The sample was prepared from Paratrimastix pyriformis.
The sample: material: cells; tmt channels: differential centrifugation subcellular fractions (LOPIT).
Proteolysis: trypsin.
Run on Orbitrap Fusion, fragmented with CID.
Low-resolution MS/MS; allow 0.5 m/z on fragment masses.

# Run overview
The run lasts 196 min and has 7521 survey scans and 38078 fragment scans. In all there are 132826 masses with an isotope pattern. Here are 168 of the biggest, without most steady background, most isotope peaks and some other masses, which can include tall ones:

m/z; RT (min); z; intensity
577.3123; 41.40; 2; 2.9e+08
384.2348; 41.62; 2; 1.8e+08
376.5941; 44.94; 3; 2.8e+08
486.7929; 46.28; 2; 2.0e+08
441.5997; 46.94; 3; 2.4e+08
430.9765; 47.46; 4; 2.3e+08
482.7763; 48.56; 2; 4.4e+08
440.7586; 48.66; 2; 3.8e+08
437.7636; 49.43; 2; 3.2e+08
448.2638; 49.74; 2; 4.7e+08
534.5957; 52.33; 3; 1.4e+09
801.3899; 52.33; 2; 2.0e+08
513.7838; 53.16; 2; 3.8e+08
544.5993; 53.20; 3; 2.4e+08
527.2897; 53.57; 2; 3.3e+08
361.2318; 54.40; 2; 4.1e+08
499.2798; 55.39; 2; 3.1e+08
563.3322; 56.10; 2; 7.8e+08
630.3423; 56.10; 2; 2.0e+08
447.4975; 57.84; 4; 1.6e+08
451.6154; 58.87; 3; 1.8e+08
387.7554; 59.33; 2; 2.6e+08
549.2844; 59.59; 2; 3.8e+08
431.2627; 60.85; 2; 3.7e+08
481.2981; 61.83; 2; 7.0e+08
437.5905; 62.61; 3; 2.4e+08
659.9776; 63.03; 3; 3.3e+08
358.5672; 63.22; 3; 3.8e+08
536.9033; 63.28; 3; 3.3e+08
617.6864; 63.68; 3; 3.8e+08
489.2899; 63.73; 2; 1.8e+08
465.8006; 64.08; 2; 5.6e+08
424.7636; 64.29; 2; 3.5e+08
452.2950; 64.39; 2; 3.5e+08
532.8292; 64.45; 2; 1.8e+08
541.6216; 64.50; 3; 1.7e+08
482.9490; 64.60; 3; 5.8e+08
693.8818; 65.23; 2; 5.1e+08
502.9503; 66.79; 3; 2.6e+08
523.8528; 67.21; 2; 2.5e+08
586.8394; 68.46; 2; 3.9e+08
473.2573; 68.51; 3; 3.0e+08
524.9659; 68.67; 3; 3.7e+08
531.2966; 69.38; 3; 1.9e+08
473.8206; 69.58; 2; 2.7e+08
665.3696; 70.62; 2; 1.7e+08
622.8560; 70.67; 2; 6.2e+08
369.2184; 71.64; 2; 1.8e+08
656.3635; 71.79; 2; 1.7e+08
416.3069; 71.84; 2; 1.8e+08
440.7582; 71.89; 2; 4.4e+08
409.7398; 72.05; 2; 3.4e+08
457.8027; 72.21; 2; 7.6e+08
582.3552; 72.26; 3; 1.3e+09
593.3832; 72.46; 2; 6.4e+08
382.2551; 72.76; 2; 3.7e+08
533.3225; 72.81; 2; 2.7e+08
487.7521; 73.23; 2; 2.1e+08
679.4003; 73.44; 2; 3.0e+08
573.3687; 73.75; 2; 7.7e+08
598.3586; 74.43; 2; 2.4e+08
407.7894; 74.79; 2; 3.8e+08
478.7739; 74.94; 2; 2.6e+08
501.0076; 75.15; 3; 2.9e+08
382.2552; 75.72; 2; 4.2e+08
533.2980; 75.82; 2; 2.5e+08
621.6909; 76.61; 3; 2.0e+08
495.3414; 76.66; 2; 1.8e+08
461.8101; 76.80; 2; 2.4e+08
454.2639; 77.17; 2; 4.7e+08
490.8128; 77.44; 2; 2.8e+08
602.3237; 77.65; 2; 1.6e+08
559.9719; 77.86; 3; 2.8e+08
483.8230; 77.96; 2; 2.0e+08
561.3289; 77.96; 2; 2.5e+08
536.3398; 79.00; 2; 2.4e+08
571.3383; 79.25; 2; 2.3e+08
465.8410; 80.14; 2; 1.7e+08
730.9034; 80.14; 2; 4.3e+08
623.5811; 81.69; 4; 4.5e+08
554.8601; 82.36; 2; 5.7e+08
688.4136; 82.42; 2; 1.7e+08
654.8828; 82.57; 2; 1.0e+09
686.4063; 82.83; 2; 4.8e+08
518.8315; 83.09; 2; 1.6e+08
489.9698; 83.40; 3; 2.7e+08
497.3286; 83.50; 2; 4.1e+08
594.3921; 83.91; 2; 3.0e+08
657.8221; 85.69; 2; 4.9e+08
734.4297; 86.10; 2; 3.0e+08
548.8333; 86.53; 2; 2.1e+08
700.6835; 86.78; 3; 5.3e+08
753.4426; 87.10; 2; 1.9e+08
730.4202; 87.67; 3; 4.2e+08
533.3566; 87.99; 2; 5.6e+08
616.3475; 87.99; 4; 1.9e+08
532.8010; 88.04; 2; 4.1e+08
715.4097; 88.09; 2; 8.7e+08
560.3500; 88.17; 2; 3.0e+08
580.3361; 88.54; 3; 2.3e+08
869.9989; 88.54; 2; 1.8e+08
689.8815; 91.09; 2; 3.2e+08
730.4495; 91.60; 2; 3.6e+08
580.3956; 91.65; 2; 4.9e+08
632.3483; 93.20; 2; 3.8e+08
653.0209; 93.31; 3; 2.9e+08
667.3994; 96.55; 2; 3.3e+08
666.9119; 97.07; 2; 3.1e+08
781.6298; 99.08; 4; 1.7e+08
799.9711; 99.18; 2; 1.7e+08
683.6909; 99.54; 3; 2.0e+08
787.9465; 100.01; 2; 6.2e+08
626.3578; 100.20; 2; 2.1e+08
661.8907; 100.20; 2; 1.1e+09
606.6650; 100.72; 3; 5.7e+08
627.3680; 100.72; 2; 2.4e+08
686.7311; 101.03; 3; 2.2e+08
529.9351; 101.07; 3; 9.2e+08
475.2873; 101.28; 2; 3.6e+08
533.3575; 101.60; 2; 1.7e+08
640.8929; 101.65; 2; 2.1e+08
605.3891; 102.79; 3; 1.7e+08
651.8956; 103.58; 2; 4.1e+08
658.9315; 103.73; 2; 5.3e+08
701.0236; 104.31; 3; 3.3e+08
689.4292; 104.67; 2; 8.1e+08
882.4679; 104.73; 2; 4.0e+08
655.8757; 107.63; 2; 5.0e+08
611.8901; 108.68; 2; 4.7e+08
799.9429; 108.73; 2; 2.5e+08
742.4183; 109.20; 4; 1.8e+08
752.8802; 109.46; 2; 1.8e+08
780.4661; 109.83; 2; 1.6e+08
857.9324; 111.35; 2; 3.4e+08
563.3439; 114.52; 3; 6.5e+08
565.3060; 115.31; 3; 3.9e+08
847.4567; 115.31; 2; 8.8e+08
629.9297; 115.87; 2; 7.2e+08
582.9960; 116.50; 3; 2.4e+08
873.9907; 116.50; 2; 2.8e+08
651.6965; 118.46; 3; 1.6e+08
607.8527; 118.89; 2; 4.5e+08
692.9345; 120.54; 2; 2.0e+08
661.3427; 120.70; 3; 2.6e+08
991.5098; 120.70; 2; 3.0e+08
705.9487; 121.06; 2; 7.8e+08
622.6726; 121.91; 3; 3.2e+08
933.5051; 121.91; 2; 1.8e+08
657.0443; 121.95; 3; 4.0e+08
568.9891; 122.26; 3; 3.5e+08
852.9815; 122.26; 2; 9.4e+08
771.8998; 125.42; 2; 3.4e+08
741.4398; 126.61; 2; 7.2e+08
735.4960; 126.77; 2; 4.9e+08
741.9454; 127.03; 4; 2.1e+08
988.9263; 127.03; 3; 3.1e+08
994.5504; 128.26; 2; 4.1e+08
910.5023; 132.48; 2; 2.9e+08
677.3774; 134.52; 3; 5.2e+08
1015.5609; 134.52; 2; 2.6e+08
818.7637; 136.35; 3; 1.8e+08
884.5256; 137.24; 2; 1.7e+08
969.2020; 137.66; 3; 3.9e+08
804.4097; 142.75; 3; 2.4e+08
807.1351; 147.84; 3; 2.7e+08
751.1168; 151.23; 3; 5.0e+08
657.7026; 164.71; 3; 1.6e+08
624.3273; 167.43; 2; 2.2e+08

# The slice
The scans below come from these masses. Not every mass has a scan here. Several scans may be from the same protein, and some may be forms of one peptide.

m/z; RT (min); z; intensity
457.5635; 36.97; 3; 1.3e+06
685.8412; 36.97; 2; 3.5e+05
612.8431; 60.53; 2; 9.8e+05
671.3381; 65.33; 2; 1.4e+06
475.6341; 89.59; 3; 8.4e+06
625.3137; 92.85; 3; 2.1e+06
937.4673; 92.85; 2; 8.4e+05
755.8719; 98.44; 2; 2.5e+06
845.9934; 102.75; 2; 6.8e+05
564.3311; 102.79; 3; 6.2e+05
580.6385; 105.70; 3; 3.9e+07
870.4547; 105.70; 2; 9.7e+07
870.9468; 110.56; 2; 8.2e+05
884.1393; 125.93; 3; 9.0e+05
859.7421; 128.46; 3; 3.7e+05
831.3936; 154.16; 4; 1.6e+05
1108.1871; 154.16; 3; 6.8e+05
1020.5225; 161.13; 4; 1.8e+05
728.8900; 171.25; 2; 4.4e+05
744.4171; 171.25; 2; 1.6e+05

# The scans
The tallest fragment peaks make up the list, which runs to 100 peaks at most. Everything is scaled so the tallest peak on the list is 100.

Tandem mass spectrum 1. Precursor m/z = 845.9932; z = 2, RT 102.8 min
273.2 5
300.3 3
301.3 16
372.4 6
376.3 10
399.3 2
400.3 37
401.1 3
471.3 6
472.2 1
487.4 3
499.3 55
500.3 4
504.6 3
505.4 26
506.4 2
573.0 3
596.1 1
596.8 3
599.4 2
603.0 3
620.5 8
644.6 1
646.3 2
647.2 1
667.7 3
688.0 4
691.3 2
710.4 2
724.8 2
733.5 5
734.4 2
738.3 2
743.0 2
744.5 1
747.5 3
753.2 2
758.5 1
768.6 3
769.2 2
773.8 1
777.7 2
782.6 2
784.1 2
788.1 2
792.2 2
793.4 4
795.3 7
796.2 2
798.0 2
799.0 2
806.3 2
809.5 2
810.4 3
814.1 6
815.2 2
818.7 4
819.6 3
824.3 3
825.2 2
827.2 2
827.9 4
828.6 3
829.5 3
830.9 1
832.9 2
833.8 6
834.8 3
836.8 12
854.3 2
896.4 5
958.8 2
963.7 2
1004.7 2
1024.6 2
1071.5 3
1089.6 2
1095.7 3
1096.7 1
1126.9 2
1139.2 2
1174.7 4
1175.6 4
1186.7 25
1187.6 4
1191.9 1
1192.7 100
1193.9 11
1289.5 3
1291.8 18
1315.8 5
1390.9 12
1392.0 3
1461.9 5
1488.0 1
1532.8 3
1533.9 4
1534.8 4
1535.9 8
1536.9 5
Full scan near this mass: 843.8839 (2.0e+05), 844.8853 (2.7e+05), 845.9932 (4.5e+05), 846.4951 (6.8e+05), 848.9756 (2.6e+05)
Sequences that fit:
#1 (+229.16)-AVVPAQYLDEK(+229.16) [confident, 99%]
Source protein: S-adenosylmethionine synthase (PAPYR_3833, A0ABQ8UNS9)
Peak assignments: 273.2 a1+, 301.3 b1+, 372.4 a2+, 376.3 y1+, 400.3 b2+, 401.1 b2+ isotope, 471.3 a3+, 487.4 y2-H2O+, 499.3 b3+, 500.3 b3+ isotope, 505.4 y2+, 506.4 y2+ isotope, 620.5 y3+, 733.5 y4+, 734.4 y4+ isotope, 836.8 precursor-H2O++, 1024.6 y6+, 1071.5 b8+, 1095.7 y7+, 1096.7 y7+ isotope, 1174.7 y8-H2O+, 1175.6 y8-NH3+, 1186.7 b9+, 1187.6 b9+ isotope, 1192.7 y8+, 1193.9 y8+ isotope, 1291.8 y9+, 1315.8 b10+, 1390.9 y10+, 1392.0 y10+ isotope

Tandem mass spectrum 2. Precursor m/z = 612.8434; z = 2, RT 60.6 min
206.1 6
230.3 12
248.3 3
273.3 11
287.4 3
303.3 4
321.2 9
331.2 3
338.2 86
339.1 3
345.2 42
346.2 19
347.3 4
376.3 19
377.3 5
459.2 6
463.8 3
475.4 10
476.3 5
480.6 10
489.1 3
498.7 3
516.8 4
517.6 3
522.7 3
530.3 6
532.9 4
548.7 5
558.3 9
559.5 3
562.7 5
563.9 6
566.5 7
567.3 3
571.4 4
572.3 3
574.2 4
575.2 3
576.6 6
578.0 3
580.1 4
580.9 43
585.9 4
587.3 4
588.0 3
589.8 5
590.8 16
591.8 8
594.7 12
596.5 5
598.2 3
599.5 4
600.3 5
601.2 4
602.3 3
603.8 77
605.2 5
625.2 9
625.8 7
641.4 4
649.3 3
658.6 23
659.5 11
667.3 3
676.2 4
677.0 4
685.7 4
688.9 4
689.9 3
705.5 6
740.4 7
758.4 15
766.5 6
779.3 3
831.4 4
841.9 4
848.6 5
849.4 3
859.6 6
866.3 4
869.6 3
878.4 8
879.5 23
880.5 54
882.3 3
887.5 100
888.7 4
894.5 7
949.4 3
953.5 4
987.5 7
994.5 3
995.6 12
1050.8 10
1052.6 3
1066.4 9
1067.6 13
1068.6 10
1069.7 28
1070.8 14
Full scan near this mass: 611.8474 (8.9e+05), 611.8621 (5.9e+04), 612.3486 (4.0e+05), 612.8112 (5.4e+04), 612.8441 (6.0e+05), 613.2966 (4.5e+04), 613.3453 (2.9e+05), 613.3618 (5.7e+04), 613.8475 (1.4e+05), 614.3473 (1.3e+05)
Sequences that fit:
#1 (+229.16)-TQVTVEYR [confident, 99%]
Source protein: S-adenosylmethionine synthase (PAPYR_3833, A0ABQ8UNS9)
Peak assignments: 303.3 a1+, 321.2 y2-NH3+, 331.2 b1+, 338.2 y2+, 459.2 b2+, 558.3 b3+, 603.8 precursor-H2O++, 641.4 b4-H2O+, 758.4 b5+, 766.5 y6+, 869.6 b6-H2O+, 887.5 b6+, 888.7 b6+ isotope, 894.5 y7+, 1050.8 b7+

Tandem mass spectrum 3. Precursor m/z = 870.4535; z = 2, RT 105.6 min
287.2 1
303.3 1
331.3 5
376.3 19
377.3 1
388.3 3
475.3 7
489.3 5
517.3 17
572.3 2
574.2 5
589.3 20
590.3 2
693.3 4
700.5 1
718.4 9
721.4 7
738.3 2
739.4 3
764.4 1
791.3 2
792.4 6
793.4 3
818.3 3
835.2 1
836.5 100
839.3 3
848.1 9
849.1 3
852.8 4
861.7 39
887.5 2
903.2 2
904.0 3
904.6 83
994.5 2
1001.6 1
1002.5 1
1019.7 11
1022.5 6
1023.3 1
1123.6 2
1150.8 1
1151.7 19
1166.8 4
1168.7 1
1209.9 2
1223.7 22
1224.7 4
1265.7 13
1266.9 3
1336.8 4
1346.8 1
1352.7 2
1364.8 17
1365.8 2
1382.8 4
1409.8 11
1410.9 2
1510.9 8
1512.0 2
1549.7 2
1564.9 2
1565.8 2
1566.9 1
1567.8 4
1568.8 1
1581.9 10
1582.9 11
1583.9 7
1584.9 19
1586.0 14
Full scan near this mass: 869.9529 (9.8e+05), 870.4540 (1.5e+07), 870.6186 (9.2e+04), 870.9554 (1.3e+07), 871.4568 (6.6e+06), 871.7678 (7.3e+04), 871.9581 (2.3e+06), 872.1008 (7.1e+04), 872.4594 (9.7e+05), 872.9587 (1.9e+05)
Sequences that fit:
#1 (+229.16)-TGEGFDWENVK(+229.16) [confident, 99%]
Source protein: S-adenosylmethionine synthase (PAPYR_3833, A0ABQ8UNS9)
Peak assignments: 331.3 b1+, 376.3 y1+, 377.3 y1+ isotope, 388.3 b2+, 475.3 y2+, 489.3 a3+, 517.3 b3+, 574.2 b4+, 589.3 y3+, 590.3 y3+ isotope, 718.4 y4+, 721.4 b5+, 818.3 b6-H2O+, 836.5 b6+, 861.7 precursor-H2O++, 887.5 y5-NH3+, 904.6 y5+, 1019.7 y6+, 1022.5 b7+, 1023.3 b7+ isotope, 1151.7 b8+, 1166.8 y7+, 1223.7 y8+, 1224.7 y8+ isotope, 1265.7 b9+, 1336.8 a10+, 1352.7 y9+, 1364.8 b10+, 1365.8 b10+ isotope, 1409.8 y10+, 1410.9 y10+ isotope

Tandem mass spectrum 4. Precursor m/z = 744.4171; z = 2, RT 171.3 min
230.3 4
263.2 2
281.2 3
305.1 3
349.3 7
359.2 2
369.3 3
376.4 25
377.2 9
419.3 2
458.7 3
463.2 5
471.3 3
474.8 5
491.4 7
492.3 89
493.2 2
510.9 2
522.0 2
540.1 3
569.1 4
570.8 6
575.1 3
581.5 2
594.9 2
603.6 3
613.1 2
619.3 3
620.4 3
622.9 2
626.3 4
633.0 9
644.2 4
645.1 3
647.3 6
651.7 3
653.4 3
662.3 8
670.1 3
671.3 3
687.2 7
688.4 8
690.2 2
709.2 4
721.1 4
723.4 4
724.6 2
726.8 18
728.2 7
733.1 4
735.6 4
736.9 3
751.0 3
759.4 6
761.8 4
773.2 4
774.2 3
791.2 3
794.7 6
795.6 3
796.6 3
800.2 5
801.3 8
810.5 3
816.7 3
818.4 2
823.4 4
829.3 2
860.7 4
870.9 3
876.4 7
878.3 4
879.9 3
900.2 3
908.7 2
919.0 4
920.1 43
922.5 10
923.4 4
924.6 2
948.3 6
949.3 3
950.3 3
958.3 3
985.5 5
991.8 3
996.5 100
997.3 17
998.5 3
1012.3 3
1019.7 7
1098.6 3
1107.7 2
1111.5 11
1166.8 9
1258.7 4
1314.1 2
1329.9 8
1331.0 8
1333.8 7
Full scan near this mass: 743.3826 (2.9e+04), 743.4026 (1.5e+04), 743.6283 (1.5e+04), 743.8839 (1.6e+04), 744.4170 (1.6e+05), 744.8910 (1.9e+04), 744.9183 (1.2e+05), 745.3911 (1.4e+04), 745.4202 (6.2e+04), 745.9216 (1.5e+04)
Sequences that fit:
#1 (+229.16)-FDPVIFAFFR [confident, 99%]
Source protein: EamA domain-containing protein (PAPYR_7193, A0ABQ8UDM8)
Peak assignments: 305.1 y2-NH3+, 377.2 b1+, 492.3 b2+, 493.2 b2+ isotope, 688.4 b4+, 801.3 b5+, 996.5 y8+, 997.3 y8+ isotope, 1019.7 b7+, 1111.5 y9+, 1166.8 b8+

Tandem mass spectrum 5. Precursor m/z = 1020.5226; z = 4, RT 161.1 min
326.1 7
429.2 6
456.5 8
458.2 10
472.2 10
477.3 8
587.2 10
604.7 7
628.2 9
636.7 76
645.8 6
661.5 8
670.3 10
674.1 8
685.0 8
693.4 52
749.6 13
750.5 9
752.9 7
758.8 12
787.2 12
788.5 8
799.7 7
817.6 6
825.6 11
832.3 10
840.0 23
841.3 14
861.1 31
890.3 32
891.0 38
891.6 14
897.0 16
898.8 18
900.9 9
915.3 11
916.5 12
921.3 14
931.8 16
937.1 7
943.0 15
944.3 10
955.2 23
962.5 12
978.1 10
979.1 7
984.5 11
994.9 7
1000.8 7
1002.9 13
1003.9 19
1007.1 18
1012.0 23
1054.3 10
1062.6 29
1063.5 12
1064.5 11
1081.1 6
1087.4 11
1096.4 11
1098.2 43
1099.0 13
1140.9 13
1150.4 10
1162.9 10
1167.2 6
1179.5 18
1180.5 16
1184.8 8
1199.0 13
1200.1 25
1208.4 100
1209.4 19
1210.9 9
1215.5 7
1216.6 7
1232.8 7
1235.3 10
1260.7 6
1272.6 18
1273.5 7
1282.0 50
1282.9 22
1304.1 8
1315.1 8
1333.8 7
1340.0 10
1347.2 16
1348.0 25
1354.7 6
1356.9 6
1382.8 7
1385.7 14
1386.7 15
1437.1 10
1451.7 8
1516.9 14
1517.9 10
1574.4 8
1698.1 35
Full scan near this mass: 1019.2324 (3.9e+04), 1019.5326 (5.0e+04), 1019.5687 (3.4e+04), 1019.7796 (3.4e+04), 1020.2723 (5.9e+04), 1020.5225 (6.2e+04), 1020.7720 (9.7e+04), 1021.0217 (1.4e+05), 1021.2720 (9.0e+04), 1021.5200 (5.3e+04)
Sequences that fit:
#1 (+229.16)-AEEDIGAGDQGIMFGYATNETPELMPLSHLLATK(+229.16) via the M+1 peak [confident, 99%]
Source protein: S-adenosylmethionine synthase (PAPYR_3833, A0ABQ8UNS9)
Peak assignments: 456.5 y6++, 477.3 y2+, 636.7 b11++, 661.5 y4+, 674.1 b4+, 693.4 b12++, 787.2 b5+ or y19+++, 840.0 y13++, 861.1 b15++, 891.0 y14++, 898.8 y22+++, 915.3 b7+, 955.2 y15++ or y24+++, 978.1 b17++, 1012.0 y16++, 1062.6 y17++, 1087.4 b9+, 1098.2 y18++, 1150.4 b20++, 1179.5 y19++, 1208.4 y20++, 1215.5 b10+, 1216.6 b10+ isotope, 1272.6 b11+, 1273.5 b11+ isotope, 1282.0 y21++, 1340.0 y10+, 1347.2 y22++, 1385.7 b12+

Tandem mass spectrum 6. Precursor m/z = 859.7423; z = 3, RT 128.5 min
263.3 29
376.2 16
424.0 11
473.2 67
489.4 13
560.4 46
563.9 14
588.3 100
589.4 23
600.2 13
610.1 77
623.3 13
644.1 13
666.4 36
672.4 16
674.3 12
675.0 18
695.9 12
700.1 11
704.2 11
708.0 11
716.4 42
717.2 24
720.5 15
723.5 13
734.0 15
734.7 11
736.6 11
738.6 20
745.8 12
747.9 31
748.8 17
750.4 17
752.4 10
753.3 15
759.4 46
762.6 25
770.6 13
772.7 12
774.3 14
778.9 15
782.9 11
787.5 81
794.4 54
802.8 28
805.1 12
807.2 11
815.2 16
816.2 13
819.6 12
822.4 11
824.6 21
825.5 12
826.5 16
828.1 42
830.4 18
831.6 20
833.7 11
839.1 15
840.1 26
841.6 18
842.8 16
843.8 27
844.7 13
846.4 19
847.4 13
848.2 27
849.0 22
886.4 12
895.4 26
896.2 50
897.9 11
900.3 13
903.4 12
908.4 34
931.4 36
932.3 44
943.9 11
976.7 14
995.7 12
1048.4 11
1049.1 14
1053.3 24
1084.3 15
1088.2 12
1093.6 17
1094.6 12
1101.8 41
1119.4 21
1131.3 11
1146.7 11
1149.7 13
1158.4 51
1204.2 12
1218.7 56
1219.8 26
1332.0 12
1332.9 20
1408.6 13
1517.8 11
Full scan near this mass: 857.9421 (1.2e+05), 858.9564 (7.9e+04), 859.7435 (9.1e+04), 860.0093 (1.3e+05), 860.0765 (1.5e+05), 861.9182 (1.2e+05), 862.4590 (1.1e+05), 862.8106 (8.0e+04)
Sequences that fit:
#1 (+229.16)-LC(+57.02)DQ(+0.98)VSDAVLDAC(+57.02)LAQDPNSR [probable, 95%]
Source protein: S-adenosylmethionine synthase (PAPYR_3833, A0ABQ8UNS9)
Peak assignments: 376.2 y3+, 473.2 y4+, 560.4 b8++, 588.3 y5+, 589.4 y5+ isotope, 610.1 b9++, 666.4 b10++, 716.4 y6+, 759.4 b12++, 787.5 y7+, 846.4 b5+, 896.2 b14++, 931.4 b15++, 995.7 b16++, 1053.3 b17++, 1101.8 b18++, 1149.7 b19-H2O++, 1158.4 b19++, 1218.7 b9+, 1219.8 b9+ isotope, 1517.8 b12+

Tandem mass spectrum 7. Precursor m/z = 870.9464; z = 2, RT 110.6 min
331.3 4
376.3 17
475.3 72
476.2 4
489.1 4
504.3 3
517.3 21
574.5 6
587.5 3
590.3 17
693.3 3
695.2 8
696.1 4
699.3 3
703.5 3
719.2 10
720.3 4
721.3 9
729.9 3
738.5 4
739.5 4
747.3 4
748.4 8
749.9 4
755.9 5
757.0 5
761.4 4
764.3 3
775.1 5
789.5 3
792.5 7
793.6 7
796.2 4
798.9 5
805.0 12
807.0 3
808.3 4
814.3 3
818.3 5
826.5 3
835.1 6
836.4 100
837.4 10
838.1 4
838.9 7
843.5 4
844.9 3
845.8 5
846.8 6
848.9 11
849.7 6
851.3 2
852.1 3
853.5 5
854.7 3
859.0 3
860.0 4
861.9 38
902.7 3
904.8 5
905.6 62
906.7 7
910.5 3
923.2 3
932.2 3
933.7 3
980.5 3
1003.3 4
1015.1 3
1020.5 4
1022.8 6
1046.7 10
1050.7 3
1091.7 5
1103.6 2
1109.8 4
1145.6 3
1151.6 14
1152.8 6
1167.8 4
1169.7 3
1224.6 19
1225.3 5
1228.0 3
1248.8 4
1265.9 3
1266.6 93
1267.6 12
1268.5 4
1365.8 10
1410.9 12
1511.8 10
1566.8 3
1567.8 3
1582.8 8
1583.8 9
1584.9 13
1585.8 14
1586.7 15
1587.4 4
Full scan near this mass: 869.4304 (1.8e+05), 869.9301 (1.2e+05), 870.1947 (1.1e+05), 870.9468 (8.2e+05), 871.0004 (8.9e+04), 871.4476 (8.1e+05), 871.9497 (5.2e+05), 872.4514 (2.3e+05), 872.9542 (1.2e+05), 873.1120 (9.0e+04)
Compared with scan 3, the neutral mass is about 0.99 Da heavier. Shared peaks include that scan's b1+, b3+, b4+, b5+, b6+, b8+, y1+ and y2+.
Sequences that fit:
#1 (+229.16)-TGEGFDWEN(+0.98)VK(+229.16) [confident, 99%]
Source protein: S-adenosylmethionine synthase (PAPYR_3833, A0ABQ8UNS9)
Peak assignments: 331.3 b1+, 376.3 y1+, 475.3 y2+, 476.2 y2+ isotope, 517.3 b3+, 574.5 b4+, 590.3 y3+, 703.5 b5-H2O+, 719.2 y4+, 720.3 y4+ isotope, 721.3 b5+, 818.3 b6-H2O+, 836.4 b6+, 837.4 b6+ isotope, 861.9 precursor-H2O++, 905.6 y5+, 906.7 y5+ isotope, 1020.5 y6+, 1151.6 b8+, 1152.8 b8+ isotope, 1224.6 y8+, 1266.6 b9+, 1267.6 b9+ isotope, 1365.8 b10+, 1410.9 y10+

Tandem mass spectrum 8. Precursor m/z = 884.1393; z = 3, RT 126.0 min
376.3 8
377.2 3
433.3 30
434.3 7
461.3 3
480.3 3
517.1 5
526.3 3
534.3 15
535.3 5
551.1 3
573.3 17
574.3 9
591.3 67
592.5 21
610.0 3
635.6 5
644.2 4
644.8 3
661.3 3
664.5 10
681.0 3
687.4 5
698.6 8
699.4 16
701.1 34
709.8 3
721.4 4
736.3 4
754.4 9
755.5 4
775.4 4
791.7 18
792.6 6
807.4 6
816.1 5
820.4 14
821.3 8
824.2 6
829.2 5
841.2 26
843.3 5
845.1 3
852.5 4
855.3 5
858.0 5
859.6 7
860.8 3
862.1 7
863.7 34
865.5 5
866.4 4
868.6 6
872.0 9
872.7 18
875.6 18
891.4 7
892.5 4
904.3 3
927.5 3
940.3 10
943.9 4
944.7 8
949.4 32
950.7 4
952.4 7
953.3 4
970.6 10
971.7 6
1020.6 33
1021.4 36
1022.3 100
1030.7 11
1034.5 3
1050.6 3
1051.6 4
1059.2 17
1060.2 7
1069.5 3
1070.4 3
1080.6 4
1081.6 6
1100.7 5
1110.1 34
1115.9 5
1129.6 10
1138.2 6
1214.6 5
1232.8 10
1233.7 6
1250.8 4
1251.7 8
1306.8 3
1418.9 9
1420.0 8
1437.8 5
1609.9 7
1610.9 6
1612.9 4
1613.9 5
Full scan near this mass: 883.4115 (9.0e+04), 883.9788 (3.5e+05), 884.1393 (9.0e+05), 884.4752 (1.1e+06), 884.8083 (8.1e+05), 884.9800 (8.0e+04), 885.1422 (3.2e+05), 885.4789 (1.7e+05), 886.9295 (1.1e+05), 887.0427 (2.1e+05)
Sequences that fit:
#1 (+229.16)-SYAIGVAEPTSIYVDTYGTGK(+229.16) [confident, 99%]
Source protein: S-adenosylmethionine synthase (PAPYR_3833, A0ABQ8UNS9)
Peak assignments: 376.3 y1+, 433.3 y2+, 434.3 y2+ isotope, 480.3 b2+, 534.3 y3+, 573.3 y4-H2O+, 591.3 y4+, 592.5 y4+ isotope, 664.5 b4+ or y10-H2O++, 701.1 b12-H2O++, 721.4 b5+, 754.4 y5+, 755.5 y5+ isotope, 791.7 b13++, 820.4 b6+, 821.3 b6+ isotope, 841.2 b14++, 949.4 b16++, 970.6 y7+, 971.7 y7+ isotope, 1020.6 b8+, 1021.4 b17-H2O++, 1030.7 b17++, 1051.6 y8-H2O+, 1059.2 b18++, 1069.5 y8+, 1138.2 b20++, 1214.6 y9-H2O+, 1232.8 y9+, 1233.7 y9+ isotope, 1418.9 b12+, 1420.0 b12+ isotope

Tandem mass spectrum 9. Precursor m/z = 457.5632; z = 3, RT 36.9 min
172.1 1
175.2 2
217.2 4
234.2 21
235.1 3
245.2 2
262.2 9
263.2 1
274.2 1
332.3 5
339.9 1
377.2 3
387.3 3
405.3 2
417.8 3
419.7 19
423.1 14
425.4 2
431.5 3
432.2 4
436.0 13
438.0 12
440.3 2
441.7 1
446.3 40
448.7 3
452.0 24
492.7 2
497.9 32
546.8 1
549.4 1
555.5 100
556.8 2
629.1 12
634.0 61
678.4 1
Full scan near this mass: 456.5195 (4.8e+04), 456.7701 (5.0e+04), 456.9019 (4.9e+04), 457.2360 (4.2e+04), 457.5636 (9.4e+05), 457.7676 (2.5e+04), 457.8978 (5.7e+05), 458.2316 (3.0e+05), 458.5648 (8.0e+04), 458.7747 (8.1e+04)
Sequences that fit:
#1 NFDC(+57.02)RPGHIVR [confident, 99%]
Source protein: S-adenosylmethionine synthase (PAPYR_3833, A0ABQ8UNS9)
Peak assignments: 234.2 a2+, 262.2 b2+, 332.3 y8+++, 377.2 b3+, 387.3 y3+, 417.8 y7++, 419.7 y10+++, 452.0 precursor-H2O+++, 497.9 y8++, 555.5 y9++, 629.1 y10++

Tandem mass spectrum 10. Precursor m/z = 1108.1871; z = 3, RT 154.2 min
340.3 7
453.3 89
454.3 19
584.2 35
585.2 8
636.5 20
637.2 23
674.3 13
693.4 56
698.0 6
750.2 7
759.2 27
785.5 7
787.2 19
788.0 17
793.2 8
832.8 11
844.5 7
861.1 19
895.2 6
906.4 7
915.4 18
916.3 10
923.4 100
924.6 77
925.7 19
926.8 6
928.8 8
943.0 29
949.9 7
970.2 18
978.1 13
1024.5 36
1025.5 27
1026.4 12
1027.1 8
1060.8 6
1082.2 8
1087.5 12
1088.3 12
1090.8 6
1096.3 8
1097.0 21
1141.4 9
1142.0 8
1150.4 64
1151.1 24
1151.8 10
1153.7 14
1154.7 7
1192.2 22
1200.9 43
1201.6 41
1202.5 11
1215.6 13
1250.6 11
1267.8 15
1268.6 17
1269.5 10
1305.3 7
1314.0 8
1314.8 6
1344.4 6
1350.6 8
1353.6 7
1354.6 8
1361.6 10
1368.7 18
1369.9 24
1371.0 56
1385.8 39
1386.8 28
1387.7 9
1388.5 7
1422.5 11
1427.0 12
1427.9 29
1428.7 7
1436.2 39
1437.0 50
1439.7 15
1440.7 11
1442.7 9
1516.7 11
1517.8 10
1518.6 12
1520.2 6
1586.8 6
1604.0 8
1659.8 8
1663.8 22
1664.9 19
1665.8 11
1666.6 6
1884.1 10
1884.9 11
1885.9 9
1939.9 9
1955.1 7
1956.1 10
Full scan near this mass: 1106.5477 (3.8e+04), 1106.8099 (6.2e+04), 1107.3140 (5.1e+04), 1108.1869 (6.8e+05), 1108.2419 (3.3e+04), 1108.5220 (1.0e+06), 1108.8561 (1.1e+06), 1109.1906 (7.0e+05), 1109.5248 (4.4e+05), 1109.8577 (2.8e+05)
Sequences that fit:
#1 (+229.16)-AEEDIGAGDQGIMFGYATNETPELMPLSH [confident, 99%]
Source protein: S-adenosylmethionine synthase (PAPYR_3833, A0ABQ8UNS9)
Peak assignments: 453.3 y4+, 454.3 y4+ isotope, 584.2 y5+, 585.2 y5+ isotope, 674.3 b4+, 693.4 b12++, 832.8 b14++, 844.5 b6+, 861.1 b15++, 915.4 b7+, 916.3 b7+ isotope, 923.4 y8+, 978.1 b17++, 1024.5 y9+, 1025.5 y9+ isotope, 1087.5 b9+, 1150.4 b20++, 1153.7 y10+, 1154.7 y10+ isotope, 1200.9 b21++, 1215.6 b10+, 1250.6 y11-NH3+, 1268.6 y24++, 1350.6 y12-H2O+, 1368.7 y12+, 1385.8 b12+, 1386.8 b12+ isotope, 1439.7 y13+, 1440.7 y13+ isotope, 1516.7 b13+, 1517.8 b13+ isotope, 1659.8 y15+, 1663.8 b14+, 1664.9 b14+ isotope, 1955.1 b17+

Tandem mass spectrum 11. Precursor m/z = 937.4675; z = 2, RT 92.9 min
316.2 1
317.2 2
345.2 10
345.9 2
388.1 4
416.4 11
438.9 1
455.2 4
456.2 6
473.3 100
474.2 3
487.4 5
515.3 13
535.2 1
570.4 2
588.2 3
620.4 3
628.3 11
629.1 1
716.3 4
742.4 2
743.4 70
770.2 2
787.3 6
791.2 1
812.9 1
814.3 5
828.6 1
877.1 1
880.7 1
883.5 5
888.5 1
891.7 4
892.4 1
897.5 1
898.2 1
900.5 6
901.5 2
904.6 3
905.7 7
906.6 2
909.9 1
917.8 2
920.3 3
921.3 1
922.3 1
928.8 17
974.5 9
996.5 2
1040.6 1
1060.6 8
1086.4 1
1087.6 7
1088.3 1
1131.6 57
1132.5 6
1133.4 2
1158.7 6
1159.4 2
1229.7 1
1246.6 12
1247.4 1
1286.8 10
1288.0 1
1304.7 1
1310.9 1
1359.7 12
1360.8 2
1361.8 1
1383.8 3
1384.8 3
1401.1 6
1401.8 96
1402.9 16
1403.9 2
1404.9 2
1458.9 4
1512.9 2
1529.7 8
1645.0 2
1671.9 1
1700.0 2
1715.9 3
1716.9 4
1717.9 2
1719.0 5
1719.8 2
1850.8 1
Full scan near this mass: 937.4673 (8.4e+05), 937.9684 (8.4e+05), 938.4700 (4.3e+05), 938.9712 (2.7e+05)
Relative to scan 6, this peptide measures about 703.28 Da lighter. Shared peaks include that scan's y4+, y5+, y6+ and y7+. Shifted by that mass: scan 6's b9+ to 515.3 (b3+ here), b12+ to 814.3 (b6+ here).
Sequences that fit:
#1 (+229.16)-DAVLDAC(+57.02)LAQDPNSR [confident, 99%]
Source protein: S-adenosylmethionine synthase (PAPYR_3833, A0ABQ8UNS9)
Peak assignments: 345.2 b1+, 388.1 a2+, 416.4 b2+, 455.2 y4-H2O+, 456.2 y4-NH3+, 473.3 y4+, 474.2 y4+ isotope, 487.4 a3+, 515.3 b3+, 570.4 y5-H2O+, 588.2 y5+, 628.3 b4+, 716.3 y6+, 743.4 b5+, 787.3 y7+, 814.3 b6+, 883.5 y8-NH3+, 900.5 y8+, 901.5 y8+ isotope, 928.8 precursor-H2O++, 974.5 b7+, 1060.6 y9+, 1087.6 b8+, 1131.6 y10+, 1132.5 y10+ isotope, 1158.7 b9+, 1246.6 y11+, 1286.8 b10+, 1359.7 y12+, 1360.8 y12+ isotope, 1383.8 b11-H2O+, 1384.8 b11-NH3+, 1401.8 b11+, 1402.9 b11+ isotope, 1458.9 y13+, 1529.7 y14+

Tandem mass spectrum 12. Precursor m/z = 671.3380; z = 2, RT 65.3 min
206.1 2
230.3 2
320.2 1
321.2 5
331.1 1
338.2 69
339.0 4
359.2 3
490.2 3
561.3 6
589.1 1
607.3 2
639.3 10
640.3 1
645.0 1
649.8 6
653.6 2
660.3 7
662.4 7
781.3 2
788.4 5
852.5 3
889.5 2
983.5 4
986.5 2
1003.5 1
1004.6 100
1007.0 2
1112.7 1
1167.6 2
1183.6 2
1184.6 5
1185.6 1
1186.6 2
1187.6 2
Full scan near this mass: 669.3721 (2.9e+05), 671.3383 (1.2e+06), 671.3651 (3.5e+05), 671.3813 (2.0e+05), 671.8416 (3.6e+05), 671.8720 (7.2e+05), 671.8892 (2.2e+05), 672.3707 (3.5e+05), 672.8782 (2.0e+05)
Sequences that fit:
#1 (+229.16)-EMAVQTDYR [confident, 99%]
Source protein: Cilia- and flagella-associated protein 91 (PAPYR_11850, A0ABQ8U2Y4)
Peak assignments: 321.2 y2-NH3+, 338.2 y2+, 359.2 b1+, 490.2 b2+, 561.3 b3+, 660.3 b4+, 662.4 precursor-H2O++, 781.3 y6+, 788.4 b5+, 852.5 y7+, 889.5 b6+, 983.5 y8+, 1004.6 b7+

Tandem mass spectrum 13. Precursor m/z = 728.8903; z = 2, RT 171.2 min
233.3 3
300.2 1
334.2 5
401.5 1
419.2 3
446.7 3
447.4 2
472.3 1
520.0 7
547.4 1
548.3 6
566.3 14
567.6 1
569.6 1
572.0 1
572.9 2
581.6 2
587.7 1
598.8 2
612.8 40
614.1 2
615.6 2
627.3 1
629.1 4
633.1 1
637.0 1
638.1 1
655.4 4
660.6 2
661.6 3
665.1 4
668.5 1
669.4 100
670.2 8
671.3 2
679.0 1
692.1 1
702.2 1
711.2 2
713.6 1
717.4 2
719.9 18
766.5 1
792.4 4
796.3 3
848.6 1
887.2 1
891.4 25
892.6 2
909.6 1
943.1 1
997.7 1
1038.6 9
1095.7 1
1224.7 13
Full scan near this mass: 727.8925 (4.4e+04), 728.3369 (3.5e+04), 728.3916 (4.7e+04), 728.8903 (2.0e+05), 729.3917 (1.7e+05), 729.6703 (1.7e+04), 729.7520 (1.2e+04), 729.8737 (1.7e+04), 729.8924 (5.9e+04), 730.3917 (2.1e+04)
Sequences that fit:
#1 (+229.16)-GNFIMVFGEIT [confident, 99%]
Source protein: S-adenosylmethionine synthase (PAPYR_3833, A0ABQ8UNS9)
Peak assignments: 233.3 y2+, 419.2 y4+, 566.3 y5+, 661.6 b4+, 719.9 precursor-H2O++, 792.4 b5+, 796.3 y7+, 891.4 b6+, 892.6 b6+ isotope, 1038.6 b7+, 1224.7 b9+

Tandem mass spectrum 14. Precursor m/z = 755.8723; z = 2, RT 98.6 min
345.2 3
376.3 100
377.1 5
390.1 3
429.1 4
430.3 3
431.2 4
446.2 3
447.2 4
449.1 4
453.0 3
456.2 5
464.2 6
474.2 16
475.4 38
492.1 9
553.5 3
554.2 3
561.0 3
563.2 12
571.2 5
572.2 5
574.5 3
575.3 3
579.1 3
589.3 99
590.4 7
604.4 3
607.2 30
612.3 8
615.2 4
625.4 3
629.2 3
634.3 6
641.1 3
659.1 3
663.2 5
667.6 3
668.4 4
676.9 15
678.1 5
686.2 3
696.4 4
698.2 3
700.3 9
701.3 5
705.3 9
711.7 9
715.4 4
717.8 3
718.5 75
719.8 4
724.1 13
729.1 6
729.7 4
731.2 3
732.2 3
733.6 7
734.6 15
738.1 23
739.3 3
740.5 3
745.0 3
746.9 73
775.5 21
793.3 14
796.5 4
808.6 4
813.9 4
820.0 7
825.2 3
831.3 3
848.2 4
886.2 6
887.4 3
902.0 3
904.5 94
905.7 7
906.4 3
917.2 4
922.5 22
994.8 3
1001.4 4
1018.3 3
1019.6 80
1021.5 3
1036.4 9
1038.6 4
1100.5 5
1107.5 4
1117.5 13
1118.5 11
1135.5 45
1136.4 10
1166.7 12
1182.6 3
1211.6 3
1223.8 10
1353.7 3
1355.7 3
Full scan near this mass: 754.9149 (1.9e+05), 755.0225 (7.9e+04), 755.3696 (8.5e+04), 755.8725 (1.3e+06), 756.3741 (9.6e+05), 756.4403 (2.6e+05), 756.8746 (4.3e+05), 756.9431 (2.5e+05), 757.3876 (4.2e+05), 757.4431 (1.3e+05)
Against scan 3, this peptide measures about 229.16 Da lighter. Shared peaks include that scan's y1+, y2+, y3+, y4+, y5+, y6+, y7+ and y8+. Shifted by that mass: that scan's b4+ to 345.2, b5+ to 492.1, b6+ to 607.2, b7+ to 793.3, b8+ to 922.5.
Sequences that fit:
#1 TGEGFDWENVK(+229.16) [confident, 99%]
Source protein: S-adenosylmethionine synthase (PAPYR_3833, A0ABQ8UNS9)
Peak assignments: 345.2 b4+, 376.3 y1+, 377.1 y1+ isotope, 474.2 b5-H2O+, 475.4 y2+, 492.1 b5+, 589.3 y3+, 590.4 y3+ isotope, 607.2 b6+, 676.9 y9++, 705.3 y10++, 718.5 y4+, 746.9 precursor-H2O++, 775.5 b7-H2O+, 793.3 b7+, 904.5 y5+, 922.5 b8+, 1018.3 b9-H2O+, 1019.6 y6+, 1036.4 b9+, 1117.5 b10-H2O+, 1135.5 b10+, 1136.4 b10+ isotope, 1166.7 y7+, 1223.8 y8+

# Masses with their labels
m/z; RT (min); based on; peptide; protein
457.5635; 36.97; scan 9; NFDC(+57.02)RPGHIVR; S-adenosylmethionine synthase (A0ABQ8UNS9)
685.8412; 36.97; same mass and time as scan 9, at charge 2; NFDC(+57.02)RPGHIVR; S-adenosylmethionine synthase (A0ABQ8UNS9)
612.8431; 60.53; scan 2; (+229.16)-TQVTVEYR; S-adenosylmethionine synthase (A0ABQ8UNS9)
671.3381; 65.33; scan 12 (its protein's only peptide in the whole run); (+229.16)-EMAVQTDYR; Cilia- and flagella-associated protein 91 (A0ABQ8U2Y4) (rests on one peptide)
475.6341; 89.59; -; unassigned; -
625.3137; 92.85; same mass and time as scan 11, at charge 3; (+229.16)-DAVLDAC(+57.02)LAQDPNSR; S-adenosylmethionine synthase (A0ABQ8UNS9)
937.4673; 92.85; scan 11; (+229.16)-DAVLDAC(+57.02)LAQDPNSR; S-adenosylmethionine synthase (A0ABQ8UNS9)
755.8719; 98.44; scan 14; TGEGFDWENVK(+229.16); S-adenosylmethionine synthase (A0ABQ8UNS9)
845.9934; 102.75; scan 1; (+229.16)-AVVPAQYLDEK(+229.16); S-adenosylmethionine synthase (A0ABQ8UNS9)
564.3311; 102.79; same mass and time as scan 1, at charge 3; (+229.16)-AVVPAQYLDEK(+229.16); S-adenosylmethionine synthase (A0ABQ8UNS9)
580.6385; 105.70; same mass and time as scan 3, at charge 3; (+229.16)-TGEGFDWENVK(+229.16); S-adenosylmethionine synthase (A0ABQ8UNS9)
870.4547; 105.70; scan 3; (+229.16)-TGEGFDWENVK(+229.16); S-adenosylmethionine synthase (A0ABQ8UNS9)
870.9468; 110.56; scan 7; (+229.16)-TGEGFDWEN(+0.98)VK(+229.16); S-adenosylmethionine synthase (A0ABQ8UNS9)
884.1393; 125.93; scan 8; (+229.16)-SYAIGVAEPTSIYVDTYGTGK(+229.16); S-adenosylmethionine synthase (A0ABQ8UNS9)
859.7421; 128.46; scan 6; (+229.16)-LC(+57.02)DQ(+0.98)VSDAVLDAC(+57.02)LAQDPNSR; S-adenosylmethionine synthase (A0ABQ8UNS9)
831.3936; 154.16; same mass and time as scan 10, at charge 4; (+229.16)-AEEDIGAGDQGIMFGYATNETPELMPLSH; S-adenosylmethionine synthase (A0ABQ8UNS9)
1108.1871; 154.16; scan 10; (+229.16)-AEEDIGAGDQGIMFGYATNETPELMPLSH; S-adenosylmethionine synthase (A0ABQ8UNS9)
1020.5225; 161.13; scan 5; (+229.16)-AEEDIGAGDQGIMFGYATNETPELMPLSHLLATK(+229.16) via the M+1 peak; S-adenosylmethionine synthase (A0ABQ8UNS9)
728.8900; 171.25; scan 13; (+229.16)-GNFIMVFGEIT; S-adenosylmethionine synthase (A0ABQ8UNS9)
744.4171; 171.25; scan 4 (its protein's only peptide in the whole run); (+229.16)-FDPVIFAFFR; EamA domain-containing protein (A0ABQ8UDM8) (rests on one peptide)

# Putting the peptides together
- Scans 1, 2, 3, 5, 6, 7, 8, 9, 10, 11, 13 and 14: 10 peptides of S-adenosylmethionine synthase (PAPYR_3833, A0ABQ8UNS9). These scans cover residues 24-44, 53-63, 117-150, 173-180, 222-232, 312-332, 345-355 and 376-386 of its 392 residues.